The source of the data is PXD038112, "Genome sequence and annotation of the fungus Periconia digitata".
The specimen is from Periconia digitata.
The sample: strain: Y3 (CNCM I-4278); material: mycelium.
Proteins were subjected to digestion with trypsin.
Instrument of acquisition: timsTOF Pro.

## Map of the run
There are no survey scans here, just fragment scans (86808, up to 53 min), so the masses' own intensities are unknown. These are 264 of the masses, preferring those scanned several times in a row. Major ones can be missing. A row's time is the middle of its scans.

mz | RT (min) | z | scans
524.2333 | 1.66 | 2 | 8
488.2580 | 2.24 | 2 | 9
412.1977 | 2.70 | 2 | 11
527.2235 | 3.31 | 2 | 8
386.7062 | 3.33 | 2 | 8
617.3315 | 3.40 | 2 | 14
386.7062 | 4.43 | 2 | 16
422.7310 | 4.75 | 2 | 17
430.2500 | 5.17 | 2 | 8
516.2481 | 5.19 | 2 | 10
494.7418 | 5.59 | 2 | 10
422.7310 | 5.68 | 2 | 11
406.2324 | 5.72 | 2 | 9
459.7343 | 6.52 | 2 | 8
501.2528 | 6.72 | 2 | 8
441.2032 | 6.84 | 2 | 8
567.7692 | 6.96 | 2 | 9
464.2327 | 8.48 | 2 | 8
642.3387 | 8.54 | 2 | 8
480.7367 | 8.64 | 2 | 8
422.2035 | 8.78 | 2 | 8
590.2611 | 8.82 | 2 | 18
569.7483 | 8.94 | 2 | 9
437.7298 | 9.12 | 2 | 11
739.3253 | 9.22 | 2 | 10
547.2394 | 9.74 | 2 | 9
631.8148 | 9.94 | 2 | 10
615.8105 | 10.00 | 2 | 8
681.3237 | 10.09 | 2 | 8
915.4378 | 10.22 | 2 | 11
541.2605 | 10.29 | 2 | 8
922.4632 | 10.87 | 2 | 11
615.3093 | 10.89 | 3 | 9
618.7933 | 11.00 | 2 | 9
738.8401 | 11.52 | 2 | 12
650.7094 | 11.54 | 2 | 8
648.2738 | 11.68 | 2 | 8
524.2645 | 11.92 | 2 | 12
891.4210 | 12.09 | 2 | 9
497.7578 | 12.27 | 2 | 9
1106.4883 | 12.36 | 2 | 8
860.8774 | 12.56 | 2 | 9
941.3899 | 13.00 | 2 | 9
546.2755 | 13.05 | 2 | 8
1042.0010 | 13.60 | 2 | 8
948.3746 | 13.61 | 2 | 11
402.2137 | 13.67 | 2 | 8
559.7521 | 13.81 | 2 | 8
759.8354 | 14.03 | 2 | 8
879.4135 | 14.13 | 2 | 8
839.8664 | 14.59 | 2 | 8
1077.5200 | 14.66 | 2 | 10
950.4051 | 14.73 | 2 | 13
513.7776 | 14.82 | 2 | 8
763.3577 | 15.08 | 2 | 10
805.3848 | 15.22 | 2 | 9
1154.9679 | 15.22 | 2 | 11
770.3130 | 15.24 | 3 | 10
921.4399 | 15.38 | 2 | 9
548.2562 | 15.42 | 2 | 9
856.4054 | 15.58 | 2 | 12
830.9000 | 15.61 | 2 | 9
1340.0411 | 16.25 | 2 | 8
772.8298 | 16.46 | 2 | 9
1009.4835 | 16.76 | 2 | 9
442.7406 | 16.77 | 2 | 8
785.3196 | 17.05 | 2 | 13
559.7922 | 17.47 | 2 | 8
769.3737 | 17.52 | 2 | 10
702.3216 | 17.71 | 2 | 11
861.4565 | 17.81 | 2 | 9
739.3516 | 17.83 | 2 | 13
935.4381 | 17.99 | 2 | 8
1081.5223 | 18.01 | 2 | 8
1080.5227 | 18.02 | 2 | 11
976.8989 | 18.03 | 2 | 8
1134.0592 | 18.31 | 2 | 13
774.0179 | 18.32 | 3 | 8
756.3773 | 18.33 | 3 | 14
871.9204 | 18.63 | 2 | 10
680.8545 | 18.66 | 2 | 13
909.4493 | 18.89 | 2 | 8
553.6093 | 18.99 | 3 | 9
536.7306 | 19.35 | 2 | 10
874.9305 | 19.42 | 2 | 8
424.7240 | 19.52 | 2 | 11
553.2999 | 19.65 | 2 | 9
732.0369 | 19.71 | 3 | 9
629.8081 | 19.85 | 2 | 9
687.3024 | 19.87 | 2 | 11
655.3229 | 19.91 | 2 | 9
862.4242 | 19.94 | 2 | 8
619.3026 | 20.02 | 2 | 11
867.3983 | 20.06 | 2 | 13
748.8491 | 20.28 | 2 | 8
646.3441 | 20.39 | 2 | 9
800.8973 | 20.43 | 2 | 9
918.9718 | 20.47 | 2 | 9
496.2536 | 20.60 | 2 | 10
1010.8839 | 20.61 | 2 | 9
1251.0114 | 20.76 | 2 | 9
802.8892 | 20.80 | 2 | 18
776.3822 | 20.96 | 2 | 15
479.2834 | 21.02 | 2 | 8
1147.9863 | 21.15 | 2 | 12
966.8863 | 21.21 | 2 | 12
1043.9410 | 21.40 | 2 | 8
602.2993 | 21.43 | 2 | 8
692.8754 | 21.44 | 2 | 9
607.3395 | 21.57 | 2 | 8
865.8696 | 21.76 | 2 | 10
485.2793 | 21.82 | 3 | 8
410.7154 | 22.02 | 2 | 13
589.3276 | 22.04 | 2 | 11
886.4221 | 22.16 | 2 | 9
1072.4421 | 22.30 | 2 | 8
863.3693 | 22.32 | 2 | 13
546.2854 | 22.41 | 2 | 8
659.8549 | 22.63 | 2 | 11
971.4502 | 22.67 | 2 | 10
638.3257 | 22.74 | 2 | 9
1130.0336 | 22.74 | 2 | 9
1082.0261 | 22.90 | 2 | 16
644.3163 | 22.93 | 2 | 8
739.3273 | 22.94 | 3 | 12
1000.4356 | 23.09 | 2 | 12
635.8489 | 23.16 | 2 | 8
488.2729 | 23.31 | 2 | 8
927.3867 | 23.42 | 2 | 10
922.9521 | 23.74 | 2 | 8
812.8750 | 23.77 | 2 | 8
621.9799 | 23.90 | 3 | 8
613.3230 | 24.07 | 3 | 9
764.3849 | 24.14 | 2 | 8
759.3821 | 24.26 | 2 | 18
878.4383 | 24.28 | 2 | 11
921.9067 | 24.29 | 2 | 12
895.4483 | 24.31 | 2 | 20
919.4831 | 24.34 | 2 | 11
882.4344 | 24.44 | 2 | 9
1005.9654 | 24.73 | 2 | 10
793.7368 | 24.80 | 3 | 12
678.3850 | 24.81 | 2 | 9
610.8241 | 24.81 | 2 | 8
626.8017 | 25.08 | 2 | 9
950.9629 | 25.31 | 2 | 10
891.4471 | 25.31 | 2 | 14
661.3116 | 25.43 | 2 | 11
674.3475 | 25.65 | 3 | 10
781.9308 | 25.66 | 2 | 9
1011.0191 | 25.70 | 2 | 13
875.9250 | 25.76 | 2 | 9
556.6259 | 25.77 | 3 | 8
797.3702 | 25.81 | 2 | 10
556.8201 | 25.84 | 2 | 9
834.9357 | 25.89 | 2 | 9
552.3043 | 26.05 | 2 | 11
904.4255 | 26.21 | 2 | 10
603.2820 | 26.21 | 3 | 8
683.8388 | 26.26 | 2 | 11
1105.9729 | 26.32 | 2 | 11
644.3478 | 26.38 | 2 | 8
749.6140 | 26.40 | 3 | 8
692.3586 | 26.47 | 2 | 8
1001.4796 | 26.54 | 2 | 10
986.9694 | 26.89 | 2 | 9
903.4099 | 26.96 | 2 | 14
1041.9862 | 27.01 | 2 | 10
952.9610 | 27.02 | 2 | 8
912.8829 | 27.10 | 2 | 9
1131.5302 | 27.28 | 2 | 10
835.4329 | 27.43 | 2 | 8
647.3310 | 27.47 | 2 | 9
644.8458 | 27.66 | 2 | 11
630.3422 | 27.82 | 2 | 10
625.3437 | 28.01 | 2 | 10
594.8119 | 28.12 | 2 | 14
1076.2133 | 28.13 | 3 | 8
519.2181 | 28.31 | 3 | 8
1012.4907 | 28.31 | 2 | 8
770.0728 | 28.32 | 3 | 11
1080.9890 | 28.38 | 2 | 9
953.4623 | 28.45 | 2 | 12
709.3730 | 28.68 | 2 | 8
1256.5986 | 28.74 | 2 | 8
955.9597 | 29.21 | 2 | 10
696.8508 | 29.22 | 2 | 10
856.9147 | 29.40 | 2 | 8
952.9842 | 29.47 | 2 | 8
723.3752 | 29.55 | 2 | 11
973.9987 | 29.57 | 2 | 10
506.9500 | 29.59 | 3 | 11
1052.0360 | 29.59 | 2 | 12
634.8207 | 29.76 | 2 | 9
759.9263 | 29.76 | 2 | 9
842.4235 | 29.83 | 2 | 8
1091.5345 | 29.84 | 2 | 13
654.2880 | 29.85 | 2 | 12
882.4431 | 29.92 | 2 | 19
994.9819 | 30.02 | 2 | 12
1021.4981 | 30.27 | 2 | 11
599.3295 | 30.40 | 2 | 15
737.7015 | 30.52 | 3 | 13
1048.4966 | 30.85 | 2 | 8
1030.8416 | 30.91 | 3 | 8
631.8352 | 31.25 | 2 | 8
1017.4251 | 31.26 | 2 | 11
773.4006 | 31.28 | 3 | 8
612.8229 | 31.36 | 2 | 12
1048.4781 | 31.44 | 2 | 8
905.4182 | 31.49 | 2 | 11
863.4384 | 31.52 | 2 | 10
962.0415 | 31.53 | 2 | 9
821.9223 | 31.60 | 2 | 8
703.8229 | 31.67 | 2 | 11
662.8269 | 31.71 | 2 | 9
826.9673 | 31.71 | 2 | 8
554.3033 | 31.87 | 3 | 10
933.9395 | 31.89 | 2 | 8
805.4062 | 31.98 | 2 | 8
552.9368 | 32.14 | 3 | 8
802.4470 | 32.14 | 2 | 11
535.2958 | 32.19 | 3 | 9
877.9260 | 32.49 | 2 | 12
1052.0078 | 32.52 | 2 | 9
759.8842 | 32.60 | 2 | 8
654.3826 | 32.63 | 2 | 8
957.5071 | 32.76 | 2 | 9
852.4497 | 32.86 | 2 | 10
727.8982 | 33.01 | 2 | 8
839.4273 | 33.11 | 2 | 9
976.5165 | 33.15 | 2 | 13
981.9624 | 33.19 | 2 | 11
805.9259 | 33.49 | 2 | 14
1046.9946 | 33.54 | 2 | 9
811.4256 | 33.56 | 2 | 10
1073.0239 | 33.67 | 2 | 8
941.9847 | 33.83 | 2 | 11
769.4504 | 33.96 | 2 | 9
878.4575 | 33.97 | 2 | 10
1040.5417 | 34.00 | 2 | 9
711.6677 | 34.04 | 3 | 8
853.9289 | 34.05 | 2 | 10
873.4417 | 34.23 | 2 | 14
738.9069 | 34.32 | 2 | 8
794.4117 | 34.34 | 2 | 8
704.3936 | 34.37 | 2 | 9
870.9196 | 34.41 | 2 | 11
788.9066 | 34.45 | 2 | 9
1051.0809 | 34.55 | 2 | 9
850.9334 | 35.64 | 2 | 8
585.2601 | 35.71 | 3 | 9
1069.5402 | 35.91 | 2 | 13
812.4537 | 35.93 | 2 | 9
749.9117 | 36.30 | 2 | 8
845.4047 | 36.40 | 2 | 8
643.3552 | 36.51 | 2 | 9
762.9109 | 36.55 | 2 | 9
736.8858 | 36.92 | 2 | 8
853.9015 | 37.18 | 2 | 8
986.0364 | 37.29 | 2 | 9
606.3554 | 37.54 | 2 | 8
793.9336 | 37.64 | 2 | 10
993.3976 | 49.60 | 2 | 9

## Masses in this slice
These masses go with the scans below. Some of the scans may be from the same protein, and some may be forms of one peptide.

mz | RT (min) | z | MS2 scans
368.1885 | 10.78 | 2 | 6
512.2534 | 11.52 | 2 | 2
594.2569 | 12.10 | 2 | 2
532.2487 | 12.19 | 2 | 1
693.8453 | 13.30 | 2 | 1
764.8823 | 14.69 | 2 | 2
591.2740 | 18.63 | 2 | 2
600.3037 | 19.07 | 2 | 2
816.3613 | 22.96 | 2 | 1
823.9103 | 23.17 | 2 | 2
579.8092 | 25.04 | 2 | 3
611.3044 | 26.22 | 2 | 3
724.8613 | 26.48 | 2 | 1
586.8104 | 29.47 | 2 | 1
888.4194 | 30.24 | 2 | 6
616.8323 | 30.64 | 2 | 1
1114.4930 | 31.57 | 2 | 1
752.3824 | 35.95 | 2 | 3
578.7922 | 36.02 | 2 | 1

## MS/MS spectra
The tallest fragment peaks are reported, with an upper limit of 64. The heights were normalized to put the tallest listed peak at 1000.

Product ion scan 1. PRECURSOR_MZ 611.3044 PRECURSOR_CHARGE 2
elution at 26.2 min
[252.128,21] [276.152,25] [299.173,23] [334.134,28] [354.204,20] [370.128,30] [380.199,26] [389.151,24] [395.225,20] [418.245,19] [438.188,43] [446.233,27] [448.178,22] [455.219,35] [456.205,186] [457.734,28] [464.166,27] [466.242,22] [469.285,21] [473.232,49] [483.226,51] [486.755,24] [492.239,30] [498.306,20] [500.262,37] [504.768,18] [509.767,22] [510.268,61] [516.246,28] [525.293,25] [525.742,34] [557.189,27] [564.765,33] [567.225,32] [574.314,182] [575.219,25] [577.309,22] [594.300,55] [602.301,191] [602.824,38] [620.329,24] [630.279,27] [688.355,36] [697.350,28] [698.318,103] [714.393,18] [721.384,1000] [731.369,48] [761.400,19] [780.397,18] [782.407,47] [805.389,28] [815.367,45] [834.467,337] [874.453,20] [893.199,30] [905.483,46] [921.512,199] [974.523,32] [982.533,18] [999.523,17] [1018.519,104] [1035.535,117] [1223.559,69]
Leading candidate: GENSIFGQIEK, 99%
Annotation: 276.15: y2, 370.13: b4-18, 446.23: int IFGQ, 483.23: b5-18, 500.26: y4-17, 509.77: y9-17^2, 574.31: y5, 602.30: precursor-18^2, 630.28: b6-18, 721.38: y6, 815.37: b8-18, 834.47: y7, 921.51: y8, 1018.52: y9-17, 1035.54: y9

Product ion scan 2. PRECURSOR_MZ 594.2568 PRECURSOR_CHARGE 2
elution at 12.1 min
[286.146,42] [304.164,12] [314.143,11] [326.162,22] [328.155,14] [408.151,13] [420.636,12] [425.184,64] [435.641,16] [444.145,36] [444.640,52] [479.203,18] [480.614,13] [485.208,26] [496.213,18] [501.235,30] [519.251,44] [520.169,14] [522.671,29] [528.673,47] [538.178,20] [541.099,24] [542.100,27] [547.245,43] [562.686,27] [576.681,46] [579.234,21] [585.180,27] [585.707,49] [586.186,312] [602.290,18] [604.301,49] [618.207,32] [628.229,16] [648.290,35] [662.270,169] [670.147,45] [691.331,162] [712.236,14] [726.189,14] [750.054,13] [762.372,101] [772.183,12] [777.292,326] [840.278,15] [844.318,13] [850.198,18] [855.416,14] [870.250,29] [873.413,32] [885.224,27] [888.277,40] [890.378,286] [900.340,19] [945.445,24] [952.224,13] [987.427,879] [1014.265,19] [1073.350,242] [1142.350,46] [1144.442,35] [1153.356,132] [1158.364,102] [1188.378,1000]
Leading candidate: EAPLDDGDEAR, 99%
Annotation: 485.21: y9-18^2, 547.25: y5, 662.27: y6, 777.29: y7, 890.38: y8, 987.43: y9

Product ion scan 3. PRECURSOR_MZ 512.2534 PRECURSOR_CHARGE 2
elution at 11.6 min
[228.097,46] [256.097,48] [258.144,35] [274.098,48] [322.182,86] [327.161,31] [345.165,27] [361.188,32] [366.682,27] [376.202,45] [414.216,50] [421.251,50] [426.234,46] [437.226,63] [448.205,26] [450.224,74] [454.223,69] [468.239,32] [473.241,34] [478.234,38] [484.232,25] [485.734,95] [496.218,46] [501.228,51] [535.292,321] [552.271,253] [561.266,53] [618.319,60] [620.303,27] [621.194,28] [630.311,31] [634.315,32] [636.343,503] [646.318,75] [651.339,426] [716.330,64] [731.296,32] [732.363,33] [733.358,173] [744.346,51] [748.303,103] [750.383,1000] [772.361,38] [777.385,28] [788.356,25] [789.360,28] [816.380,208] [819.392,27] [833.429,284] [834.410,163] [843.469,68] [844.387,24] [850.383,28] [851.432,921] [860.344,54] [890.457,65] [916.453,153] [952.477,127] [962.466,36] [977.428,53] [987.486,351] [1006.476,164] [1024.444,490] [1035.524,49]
Leading candidate: ATTNTNVFR, 90%
Annotation: 322.18: y2, 421.25: y3, 535.29: y4, 618.32: y5-18, 636.34: y5, 732.36: y6-18, 733.36: y6-17, 750.38: y6, 833.43: y7-18, 834.41: y7-17, 851.43: y7, 952.48: y8

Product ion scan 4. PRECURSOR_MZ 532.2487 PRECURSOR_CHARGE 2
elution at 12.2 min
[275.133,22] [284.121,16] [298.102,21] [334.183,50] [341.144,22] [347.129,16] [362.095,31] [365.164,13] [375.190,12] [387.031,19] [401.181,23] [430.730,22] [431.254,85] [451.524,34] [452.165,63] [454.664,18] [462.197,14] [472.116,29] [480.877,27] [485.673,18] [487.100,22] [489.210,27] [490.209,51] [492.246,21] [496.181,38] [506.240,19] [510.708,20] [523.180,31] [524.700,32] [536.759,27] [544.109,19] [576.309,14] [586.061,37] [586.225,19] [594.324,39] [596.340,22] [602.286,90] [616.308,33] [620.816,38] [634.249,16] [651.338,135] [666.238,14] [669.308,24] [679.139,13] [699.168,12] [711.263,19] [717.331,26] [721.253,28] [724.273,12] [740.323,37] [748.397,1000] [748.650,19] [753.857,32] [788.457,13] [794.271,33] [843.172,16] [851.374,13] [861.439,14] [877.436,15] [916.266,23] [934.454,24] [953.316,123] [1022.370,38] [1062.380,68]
Leading candidate: EGEPGYGNIK, 99%
Annotation: 284.12: int GEP, 298.10: b3-18, 341.14: int GEPG, 431.25: y4, 452.17: b5-18, 594.32: y5, 602.29: int PGYGNI, 651.34: y6, 748.40: y7, 877.44: y8, 934.45: y9

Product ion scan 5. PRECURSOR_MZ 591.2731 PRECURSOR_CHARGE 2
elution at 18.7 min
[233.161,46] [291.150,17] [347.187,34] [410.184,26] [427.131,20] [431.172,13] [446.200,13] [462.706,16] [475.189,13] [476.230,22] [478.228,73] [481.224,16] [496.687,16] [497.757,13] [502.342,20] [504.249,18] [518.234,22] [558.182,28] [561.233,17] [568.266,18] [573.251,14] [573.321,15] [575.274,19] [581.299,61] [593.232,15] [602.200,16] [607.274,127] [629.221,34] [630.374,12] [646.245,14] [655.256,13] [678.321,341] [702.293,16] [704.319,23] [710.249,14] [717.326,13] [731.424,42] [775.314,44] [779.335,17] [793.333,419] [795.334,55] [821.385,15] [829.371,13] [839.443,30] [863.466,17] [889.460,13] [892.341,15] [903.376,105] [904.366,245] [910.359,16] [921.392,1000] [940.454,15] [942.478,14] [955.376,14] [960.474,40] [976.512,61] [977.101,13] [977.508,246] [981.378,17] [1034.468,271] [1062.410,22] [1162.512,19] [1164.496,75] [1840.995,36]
Leading candidate: FLQDAEMAEK, 99%
Annotation: 233.16: a2, 347.19: y3, 478.23: y4, 504.25: b4, 575.27: b5, 607.27: y5, 678.32: y6, 704.32: b6, 775.31: y7-18, 793.33: y7, 903.38: y8-18, 904.37: y8-17, 921.39: y8, 1034.47: y9

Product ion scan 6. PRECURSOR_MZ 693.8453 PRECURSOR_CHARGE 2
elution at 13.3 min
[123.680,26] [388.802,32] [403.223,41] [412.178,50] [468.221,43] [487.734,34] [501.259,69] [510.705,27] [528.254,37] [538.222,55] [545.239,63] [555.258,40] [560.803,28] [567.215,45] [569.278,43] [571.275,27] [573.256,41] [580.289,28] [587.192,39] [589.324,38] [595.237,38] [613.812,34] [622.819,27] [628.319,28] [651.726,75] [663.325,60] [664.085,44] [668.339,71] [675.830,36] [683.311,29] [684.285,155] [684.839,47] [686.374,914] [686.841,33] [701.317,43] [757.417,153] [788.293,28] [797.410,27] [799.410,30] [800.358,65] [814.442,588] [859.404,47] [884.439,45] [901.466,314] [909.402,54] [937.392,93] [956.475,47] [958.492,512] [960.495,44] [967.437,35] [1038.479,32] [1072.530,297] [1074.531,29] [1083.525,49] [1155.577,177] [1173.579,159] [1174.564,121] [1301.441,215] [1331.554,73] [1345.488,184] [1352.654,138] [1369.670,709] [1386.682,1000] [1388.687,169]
Leading candidate: GGVTNGSGAPSVVER, 99%
Annotation: 403.22: y3, 412.18: b5-17, 468.22: b6-18, 528.25: y11-17^2, 555.26: b7-18, 573.26: b7, 589.32: y5, 628.32: y13-17^2, 683.31: b9-18, 684.29: b9-17, 684.84: precursor-18^2, 686.37: y6, 701.32: b9, 757.42: y7, 797.41: y8-17, 814.44: y8, 884.44: y9-17, 901.47: y9, 958.49: y10, 967.44: b12-17, 1072.53: y11, 1083.53: b13, 1155.58: y12-18, 1173.58: y12, 1386.68: precursor

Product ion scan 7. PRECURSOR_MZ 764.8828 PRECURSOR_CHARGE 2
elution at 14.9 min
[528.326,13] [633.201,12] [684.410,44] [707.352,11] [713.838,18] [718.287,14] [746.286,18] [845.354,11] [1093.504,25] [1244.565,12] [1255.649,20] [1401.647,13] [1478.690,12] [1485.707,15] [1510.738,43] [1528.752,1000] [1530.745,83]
Leading candidate: TGDDEDLVGVQRPK, 90%
Annotation: 528.33: y4, 633.20: b6, 684.41: y6, 718.29: a7, 746.29: b7, 845.35: b8

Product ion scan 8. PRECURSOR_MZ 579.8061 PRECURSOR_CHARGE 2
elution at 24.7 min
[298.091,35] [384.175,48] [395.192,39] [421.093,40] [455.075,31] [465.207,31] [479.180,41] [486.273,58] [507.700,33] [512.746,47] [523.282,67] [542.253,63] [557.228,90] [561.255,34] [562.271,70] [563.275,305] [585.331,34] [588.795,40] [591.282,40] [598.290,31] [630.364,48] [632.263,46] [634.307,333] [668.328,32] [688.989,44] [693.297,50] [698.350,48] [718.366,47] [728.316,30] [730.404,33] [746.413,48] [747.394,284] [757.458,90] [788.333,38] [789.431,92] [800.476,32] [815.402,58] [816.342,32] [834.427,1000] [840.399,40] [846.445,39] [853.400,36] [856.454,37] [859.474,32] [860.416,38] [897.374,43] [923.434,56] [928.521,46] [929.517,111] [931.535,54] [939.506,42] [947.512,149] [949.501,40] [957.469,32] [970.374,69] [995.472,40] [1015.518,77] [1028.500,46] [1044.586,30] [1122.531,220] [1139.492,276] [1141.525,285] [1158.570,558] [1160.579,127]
Leading candidate: NPLSLADSVSR, 99%
Annotation: 395.19: b4-17, 563.28: y5, 634.31: y6, 747.39: y7, 834.43: y8, 947.51: y9

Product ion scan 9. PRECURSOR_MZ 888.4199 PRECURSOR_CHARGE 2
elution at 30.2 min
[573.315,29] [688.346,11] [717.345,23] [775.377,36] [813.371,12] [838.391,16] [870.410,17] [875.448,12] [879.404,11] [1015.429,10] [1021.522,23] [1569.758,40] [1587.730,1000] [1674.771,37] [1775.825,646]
Leading candidate: TSPGPEADFVSDPLSEK, 90%
Annotation: 573.32: y5, 688.35: y6, 717.35: y13^2, 775.38: y7, 879.40: precursor-18^2, 1021.52: y9, 1569.76: y15-18, 1587.73: y15, 1674.77: y16, 1775.83: precursor

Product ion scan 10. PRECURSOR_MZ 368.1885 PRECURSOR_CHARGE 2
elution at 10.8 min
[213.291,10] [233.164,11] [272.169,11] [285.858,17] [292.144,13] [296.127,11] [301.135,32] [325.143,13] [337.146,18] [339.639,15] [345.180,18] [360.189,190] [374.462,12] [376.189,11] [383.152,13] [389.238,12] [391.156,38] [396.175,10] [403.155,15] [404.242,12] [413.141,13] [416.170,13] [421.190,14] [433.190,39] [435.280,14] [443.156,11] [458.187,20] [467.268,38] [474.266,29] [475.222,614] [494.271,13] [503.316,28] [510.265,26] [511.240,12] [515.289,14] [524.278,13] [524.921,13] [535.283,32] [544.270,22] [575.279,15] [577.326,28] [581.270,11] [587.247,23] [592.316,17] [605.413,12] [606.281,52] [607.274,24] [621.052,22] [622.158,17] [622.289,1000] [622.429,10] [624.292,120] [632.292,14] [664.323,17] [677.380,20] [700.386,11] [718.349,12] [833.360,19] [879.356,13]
Leading candidate: not identified

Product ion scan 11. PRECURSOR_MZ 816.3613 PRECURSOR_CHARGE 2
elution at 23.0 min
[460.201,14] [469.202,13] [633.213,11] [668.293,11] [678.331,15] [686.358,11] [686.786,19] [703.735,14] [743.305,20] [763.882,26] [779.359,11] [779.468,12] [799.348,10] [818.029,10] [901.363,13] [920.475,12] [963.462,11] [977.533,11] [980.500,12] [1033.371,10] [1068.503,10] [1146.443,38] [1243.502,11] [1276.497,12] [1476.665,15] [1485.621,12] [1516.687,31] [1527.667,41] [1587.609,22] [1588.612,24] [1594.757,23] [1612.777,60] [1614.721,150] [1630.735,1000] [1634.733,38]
Leading candidate: NMENYHEDIPELK, 90%
Annotation: 686.79: b11^2, 743.31: b12^2, 963.46: y8-17, 980.50: y8, 1033.37: b8, 1146.44: b9, 1243.50: b10, 1485.62: b12

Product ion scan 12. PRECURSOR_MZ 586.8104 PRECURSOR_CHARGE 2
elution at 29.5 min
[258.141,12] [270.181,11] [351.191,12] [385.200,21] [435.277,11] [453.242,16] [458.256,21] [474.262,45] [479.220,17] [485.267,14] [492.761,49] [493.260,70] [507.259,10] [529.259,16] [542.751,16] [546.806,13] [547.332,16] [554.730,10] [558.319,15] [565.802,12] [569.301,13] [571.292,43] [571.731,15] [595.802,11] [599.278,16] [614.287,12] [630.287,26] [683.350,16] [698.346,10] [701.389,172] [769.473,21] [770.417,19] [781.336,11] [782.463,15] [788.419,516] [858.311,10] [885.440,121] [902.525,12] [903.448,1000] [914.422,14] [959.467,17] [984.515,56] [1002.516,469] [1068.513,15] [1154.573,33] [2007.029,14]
Leading candidate: GLVDSLNEAVR, 99%
Annotation: 270.18: b3, 474.26: y4, 492.76: y9-18^2, 701.39: y6, 770.42: y7-18, 788.42: y7, 885.44: y8-18, 903.45: y8, 984.52: y9-18, 1002.52: y9

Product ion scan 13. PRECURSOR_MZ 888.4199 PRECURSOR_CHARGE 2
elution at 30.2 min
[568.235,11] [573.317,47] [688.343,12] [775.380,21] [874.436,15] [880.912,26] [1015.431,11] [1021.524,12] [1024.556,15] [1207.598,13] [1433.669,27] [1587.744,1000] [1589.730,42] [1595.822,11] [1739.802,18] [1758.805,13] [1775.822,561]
The same precursor as scan 9 and at about the same time. Recurring here: that scan's y5, y6, y7, y9 and y15.
Leading candidate: TSPGPEADFVSDPLSEK, 99%
Annotation: 573.32: y5, 688.34: y6, 775.38: y7, 874.44: y8, 1021.52: y9, 1207.60: y11, 1433.67: y13, 1587.74: y15, 1775.82: precursor

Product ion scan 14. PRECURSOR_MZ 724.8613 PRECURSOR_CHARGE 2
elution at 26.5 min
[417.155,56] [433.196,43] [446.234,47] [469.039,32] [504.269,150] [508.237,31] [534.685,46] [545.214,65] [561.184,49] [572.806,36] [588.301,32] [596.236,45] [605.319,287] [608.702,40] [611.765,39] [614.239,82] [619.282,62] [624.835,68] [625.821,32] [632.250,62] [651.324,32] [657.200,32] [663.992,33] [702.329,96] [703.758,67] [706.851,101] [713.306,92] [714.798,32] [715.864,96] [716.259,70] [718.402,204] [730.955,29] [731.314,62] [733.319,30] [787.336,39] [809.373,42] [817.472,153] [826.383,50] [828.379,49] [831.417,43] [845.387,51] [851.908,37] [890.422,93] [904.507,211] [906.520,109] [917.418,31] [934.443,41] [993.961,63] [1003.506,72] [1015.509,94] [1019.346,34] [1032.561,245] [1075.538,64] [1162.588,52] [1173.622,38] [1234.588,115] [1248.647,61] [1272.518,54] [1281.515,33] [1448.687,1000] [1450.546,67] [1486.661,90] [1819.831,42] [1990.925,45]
Leading candidate: EASEQSVLTSIER, 99%
Annotation: 417.16: b4, 504.27: y4, 545.21: b5, 572.81: y10-17^2, 588.30: y5-17, 605.32: y5, 614.24: b6-18, 624.84: y11^2, 632.25: b6, 651.32: y12-18^2, 713.31: b7-18, 715.86: precursor-18^2, 718.40: y6, 731.31: b7, 817.47: y7, 826.38: b8-18, 904.51: y8, 1032.56: y9, 1248.65: y11

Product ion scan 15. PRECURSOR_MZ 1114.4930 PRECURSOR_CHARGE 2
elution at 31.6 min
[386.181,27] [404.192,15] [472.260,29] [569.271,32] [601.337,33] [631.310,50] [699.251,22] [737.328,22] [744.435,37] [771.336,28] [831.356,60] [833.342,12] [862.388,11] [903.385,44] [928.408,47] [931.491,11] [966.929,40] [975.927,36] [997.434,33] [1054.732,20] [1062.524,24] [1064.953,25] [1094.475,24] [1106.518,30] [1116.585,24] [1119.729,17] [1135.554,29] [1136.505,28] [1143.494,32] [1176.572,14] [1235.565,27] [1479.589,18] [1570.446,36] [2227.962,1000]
Leading candidate: VC[Carbamidomethyl]IVDDEYVLC[Carbamidomethyl]GSSNINDR, 90%
Annotation: 386.18: y3-18, 404.19: y3, 472.26: b4, 569.27: b5-18, 631.31: y5, 831.36: b7, 862.39: y8, 928.41: y16^2, 1064.95: y18^2

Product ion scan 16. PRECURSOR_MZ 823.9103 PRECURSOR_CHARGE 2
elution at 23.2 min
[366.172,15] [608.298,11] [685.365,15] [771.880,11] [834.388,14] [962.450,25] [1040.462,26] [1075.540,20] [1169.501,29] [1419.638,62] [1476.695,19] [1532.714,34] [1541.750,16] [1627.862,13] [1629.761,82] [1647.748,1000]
Leading candidate: VAQC[Carbamidomethyl]LLQDQSSELR, 90%
Annotation: 685.37: b6, 834.39: y7, 962.45: y8, 1075.54: y9, 1476.70: y12
Likely also present: DIHIETDGQFTESR [z=2] - 366.17: b3, 608.30: b5, 1040.46: y9, 1169.50: y10, 1419.64: y12, 1532.71: y13

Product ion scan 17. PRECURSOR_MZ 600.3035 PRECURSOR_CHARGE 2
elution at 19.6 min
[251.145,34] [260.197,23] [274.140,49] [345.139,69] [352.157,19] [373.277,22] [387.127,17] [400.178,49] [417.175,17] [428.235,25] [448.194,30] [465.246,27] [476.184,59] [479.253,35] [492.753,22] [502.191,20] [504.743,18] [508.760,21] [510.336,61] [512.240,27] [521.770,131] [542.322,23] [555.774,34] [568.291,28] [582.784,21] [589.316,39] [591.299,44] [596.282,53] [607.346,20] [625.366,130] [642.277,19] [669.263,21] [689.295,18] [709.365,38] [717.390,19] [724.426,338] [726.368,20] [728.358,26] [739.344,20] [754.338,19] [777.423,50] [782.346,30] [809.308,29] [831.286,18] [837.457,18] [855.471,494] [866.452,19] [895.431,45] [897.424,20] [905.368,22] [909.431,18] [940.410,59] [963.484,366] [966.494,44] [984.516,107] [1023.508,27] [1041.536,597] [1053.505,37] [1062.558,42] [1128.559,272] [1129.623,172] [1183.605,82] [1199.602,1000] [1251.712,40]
Leading candidate: ASGEMVDHLLK, 99%
Annotation: 260.20: y2, 345.14: b4, 352.16: int VDH, 373.28: y3, 417.18: int GEMV, 428.24: y7^2, 465.25: int VDHL, 476.18: b5, 492.75: y8^2, 510.34: y4, 555.77: y10-18^2, 591.30: precursor-18^2, 607.35: y5-18, 625.37: y5, 724.43: y6, 809.31: b8-18, 837.46: y7-18, 855.47: y7, 940.41: b9, 966.49: y8-18, 984.52: y8, 1023.51: y9-18, 1041.54: y9, 1053.51: b10, 1128.56: y10, 1199.60: precursor

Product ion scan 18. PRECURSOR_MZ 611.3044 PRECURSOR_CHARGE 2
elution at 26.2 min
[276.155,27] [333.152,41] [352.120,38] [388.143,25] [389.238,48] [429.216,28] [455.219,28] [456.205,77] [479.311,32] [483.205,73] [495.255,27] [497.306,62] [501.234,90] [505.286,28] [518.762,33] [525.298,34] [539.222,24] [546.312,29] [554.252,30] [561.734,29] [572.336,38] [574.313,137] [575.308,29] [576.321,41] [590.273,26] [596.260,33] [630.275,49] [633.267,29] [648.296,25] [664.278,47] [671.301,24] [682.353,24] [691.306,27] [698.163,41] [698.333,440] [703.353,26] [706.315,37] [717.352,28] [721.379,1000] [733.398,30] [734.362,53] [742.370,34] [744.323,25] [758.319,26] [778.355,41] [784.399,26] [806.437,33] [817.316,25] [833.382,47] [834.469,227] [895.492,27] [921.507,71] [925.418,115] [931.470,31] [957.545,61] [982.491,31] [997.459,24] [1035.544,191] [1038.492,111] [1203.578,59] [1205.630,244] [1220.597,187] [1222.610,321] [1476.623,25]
The same precursor as scan 1 and at about the same time. Recurring here: that scan's y2, y5, y6, y7, y8 and y9.
Leading candidate: GENSIFGQIEK, 99%
Annotation: 276.16: y2, 333.15: int FGQ, 388.14: b4, 389.24: y3, 501.23: b5, 574.31: y5, 648.30: b6, 721.38: y6, 833.38: b8, 834.47: y7, 921.51: y8, 1035.54: y9

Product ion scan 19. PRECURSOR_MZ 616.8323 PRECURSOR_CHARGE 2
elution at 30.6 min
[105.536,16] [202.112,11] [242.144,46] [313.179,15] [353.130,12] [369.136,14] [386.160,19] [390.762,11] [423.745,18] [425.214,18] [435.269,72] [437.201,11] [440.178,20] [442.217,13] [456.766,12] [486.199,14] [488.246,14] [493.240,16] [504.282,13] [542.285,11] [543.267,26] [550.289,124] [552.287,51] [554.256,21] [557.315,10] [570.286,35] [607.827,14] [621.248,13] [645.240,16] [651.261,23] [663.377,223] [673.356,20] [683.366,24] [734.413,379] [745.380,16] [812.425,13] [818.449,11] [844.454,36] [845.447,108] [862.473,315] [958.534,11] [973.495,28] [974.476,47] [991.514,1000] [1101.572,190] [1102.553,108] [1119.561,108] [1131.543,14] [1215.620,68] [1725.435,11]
Leading candidate: LQEQALDFIR, 99%
Annotation: 242.14: b2, 435.27: y3, 542.29: a5, 550.29: y4, 570.29: b5, 607.83: precursor-18^2, 663.38: y5, 683.37: b6, 734.41: y6, 844.45: y7-18, 845.45: y7-17, 862.47: y7, 973.50: y8-18, 974.48: y8-17, 991.51: y8, 1101.57: y9-18, 1102.55: y9-17, 1119.56: y9

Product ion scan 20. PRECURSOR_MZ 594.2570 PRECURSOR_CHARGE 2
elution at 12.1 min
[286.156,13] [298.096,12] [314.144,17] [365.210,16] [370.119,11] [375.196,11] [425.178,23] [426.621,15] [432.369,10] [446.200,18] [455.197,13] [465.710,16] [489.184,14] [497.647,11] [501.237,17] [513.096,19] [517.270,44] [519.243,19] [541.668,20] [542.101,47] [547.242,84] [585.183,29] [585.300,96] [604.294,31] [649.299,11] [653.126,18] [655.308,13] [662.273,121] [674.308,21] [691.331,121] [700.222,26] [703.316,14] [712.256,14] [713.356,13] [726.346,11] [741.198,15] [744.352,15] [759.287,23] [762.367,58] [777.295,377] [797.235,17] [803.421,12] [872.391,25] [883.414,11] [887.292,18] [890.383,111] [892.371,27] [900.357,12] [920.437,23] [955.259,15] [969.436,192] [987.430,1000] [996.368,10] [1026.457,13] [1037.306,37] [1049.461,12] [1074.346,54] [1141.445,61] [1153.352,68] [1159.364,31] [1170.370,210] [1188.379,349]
The same precursor as scan 2 and at about the same time. Shared peaks include scan 2's y5, y6, y7, y8 and y9.
Leading candidate: EAPLDDGDEAR, 99%
Annotation: 375.20: y3, 547.24: y5, 662.27: y6, 759.29: y7-18, 777.30: y7, 890.38: y8, 987.43: y9

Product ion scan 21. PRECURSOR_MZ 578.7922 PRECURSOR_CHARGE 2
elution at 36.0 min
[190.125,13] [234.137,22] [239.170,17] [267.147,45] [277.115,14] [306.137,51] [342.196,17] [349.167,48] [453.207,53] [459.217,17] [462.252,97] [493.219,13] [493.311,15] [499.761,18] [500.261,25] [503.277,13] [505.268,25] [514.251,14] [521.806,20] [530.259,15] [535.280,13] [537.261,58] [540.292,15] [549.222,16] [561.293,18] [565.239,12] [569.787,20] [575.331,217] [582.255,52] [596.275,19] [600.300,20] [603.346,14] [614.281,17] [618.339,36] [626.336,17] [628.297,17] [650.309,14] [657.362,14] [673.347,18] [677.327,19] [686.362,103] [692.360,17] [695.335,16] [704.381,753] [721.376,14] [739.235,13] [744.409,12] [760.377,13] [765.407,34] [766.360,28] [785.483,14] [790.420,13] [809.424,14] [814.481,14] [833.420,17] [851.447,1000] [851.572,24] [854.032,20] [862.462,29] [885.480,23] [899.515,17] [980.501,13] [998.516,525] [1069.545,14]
Leading candidate: SAFFELLDSK, 99%
Annotation: 277.12: int FE, 306.14: b3, 349.17: y3, 453.21: b4, 462.25: y4, 499.76: y8^2, 535.28: y9^2, 569.79: precursor-18^2, 575.33: y5, 582.26: b5, 677.33: b6-18, 686.36: y6-18, 695.34: b6, 704.38: y6, 790.42: b7-18, 833.42: y7-18, 851.45: y7, 980.50: y8-18, 998.52: y8, 1069.55: y9

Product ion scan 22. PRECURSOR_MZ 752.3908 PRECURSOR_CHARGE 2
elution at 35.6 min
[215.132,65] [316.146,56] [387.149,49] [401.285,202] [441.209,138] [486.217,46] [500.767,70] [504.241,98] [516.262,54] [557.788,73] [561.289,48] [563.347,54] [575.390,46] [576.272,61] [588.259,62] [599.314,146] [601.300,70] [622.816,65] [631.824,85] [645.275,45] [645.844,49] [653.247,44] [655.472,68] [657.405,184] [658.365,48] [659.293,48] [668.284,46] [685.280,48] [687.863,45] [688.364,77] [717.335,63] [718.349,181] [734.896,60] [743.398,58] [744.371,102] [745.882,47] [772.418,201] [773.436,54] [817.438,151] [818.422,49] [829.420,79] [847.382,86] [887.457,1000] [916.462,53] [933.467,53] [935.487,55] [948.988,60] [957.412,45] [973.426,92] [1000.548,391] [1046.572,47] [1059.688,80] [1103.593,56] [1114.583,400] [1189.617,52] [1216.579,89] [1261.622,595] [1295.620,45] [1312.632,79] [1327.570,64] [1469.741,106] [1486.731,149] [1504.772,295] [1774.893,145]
Leading candidate: ELFNLDDQQLIR, 99%
Annotation: 401.29: y3, 500.77: y8^2, 504.24: b4, 557.79: y9^2, 599.31: b5-18, 622.82: y10-17^2, 657.41: y5, 687.86: y11^2, 743.40: precursor-18^2, 772.42: y6, 847.38: b7, 887.46: y7, 1000.55: y8, 1114.58: y9, 1216.58: b10, 1312.63: b11-17

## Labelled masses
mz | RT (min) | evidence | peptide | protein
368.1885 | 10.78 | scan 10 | no label | -
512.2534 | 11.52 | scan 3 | ATTNTNVFR | Phospholipase (A0A9W4XCZ5)
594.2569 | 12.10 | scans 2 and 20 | EAPLDDGDEAR | Phospholipase (A0A9W4XCZ5)
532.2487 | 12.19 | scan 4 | EGEPGYGNIK | Phospholipase (A0A9W4XCZ5)
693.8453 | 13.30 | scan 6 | GGVTNGSGAPSVVER | Armadillo repeat-containing protein 8 (A0A9W4XSG8)
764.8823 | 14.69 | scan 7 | TGDDEDLVGVQRPK | Phospholipase (A0A9W4XCZ5)
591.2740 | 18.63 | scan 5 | FLQDAEMAEK | Phospholipase (A0A9W4XCZ5)
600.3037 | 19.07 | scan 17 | ASGEMVDHLLK | Armadillo repeat-containing protein 8 (A0A9W4XSG8)
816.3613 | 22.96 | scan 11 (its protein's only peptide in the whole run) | NMENYHEDIPELK | RNI-like protein (A0A9W4UDP1) (rests on one peptide)
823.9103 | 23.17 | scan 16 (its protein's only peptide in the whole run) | VAQC[Carbamidomethyl]LLQDQSSELR | Uncharacterized protein (A0A9W4UH90) (rests on one peptide)
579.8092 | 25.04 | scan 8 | NPLSLADSVSR | Protein kinase domain-containing protein (A0A9W4XEX5)
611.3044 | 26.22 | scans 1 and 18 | GENSIFGQIEK | Phospholipase (A0A9W4XCZ5)
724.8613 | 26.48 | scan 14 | EASEQSVLTSIER | Large ribosomal subunit protein bL28m (A0A9W4XDT3)
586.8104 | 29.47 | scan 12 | GLVDSLNEAVR | Large ribosomal subunit protein bL28m (A0A9W4XDT3)
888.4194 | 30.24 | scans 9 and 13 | TSPGPEADFVSDPLSEK | Phospholipase (A0A9W4XCZ5)
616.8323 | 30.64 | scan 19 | LQEQALDFIR | Armadillo repeat-containing protein 8 (A0A9W4XSG8)
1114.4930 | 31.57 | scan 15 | VC[Carbamidomethyl]IVDDEYVLC[Carbamidomethyl]GSSNINDR | Phospholipase (A0A9W4XCZ5)
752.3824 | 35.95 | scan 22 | ELFNLDDQQLIR | Protein kinase domain-containing protein (A0A9W4XEX5)
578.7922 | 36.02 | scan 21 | SAFFELLDSK | Armadillo repeat-containing protein 8 (A0A9W4XSG8)

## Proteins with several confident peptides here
- Scans 1, 2, 3, 4, 5, 7, 9, 13, 15, 18 and 20: 8 peptides of Phospholipase (PDIGIT_LOCUS243, A0A9W4XCZ5). These scans cover residues 191-200, 346-359, 499-509, 558-568, 637-655, 729-745, 754-762 and 825-834 of its 847 residues.
- Scans 6, 17, 19 and 21: 4 peptides of Armadillo repeat-containing protein 8 (PDIGIT_LOCUS4169, A0A9W4XSG8). These scans cover residues 66-80, 814-823, 831-841 and 846-855 of its 1083 residues.
- Scans 8 and 22: 2 peptides of Protein kinase domain-containing protein (PDIGIT_LOCUS2257, A0A9W4XEX5). These scans cover residues 56-78 of its 841 residues.
- Scans 12 and 14: 2 peptides of Large ribosomal subunit protein bL28m (PDIGIT_LOCUS1213, A0A9W4XDT3). These scans cover residues 206-218 and 255-265 of its 412 residues.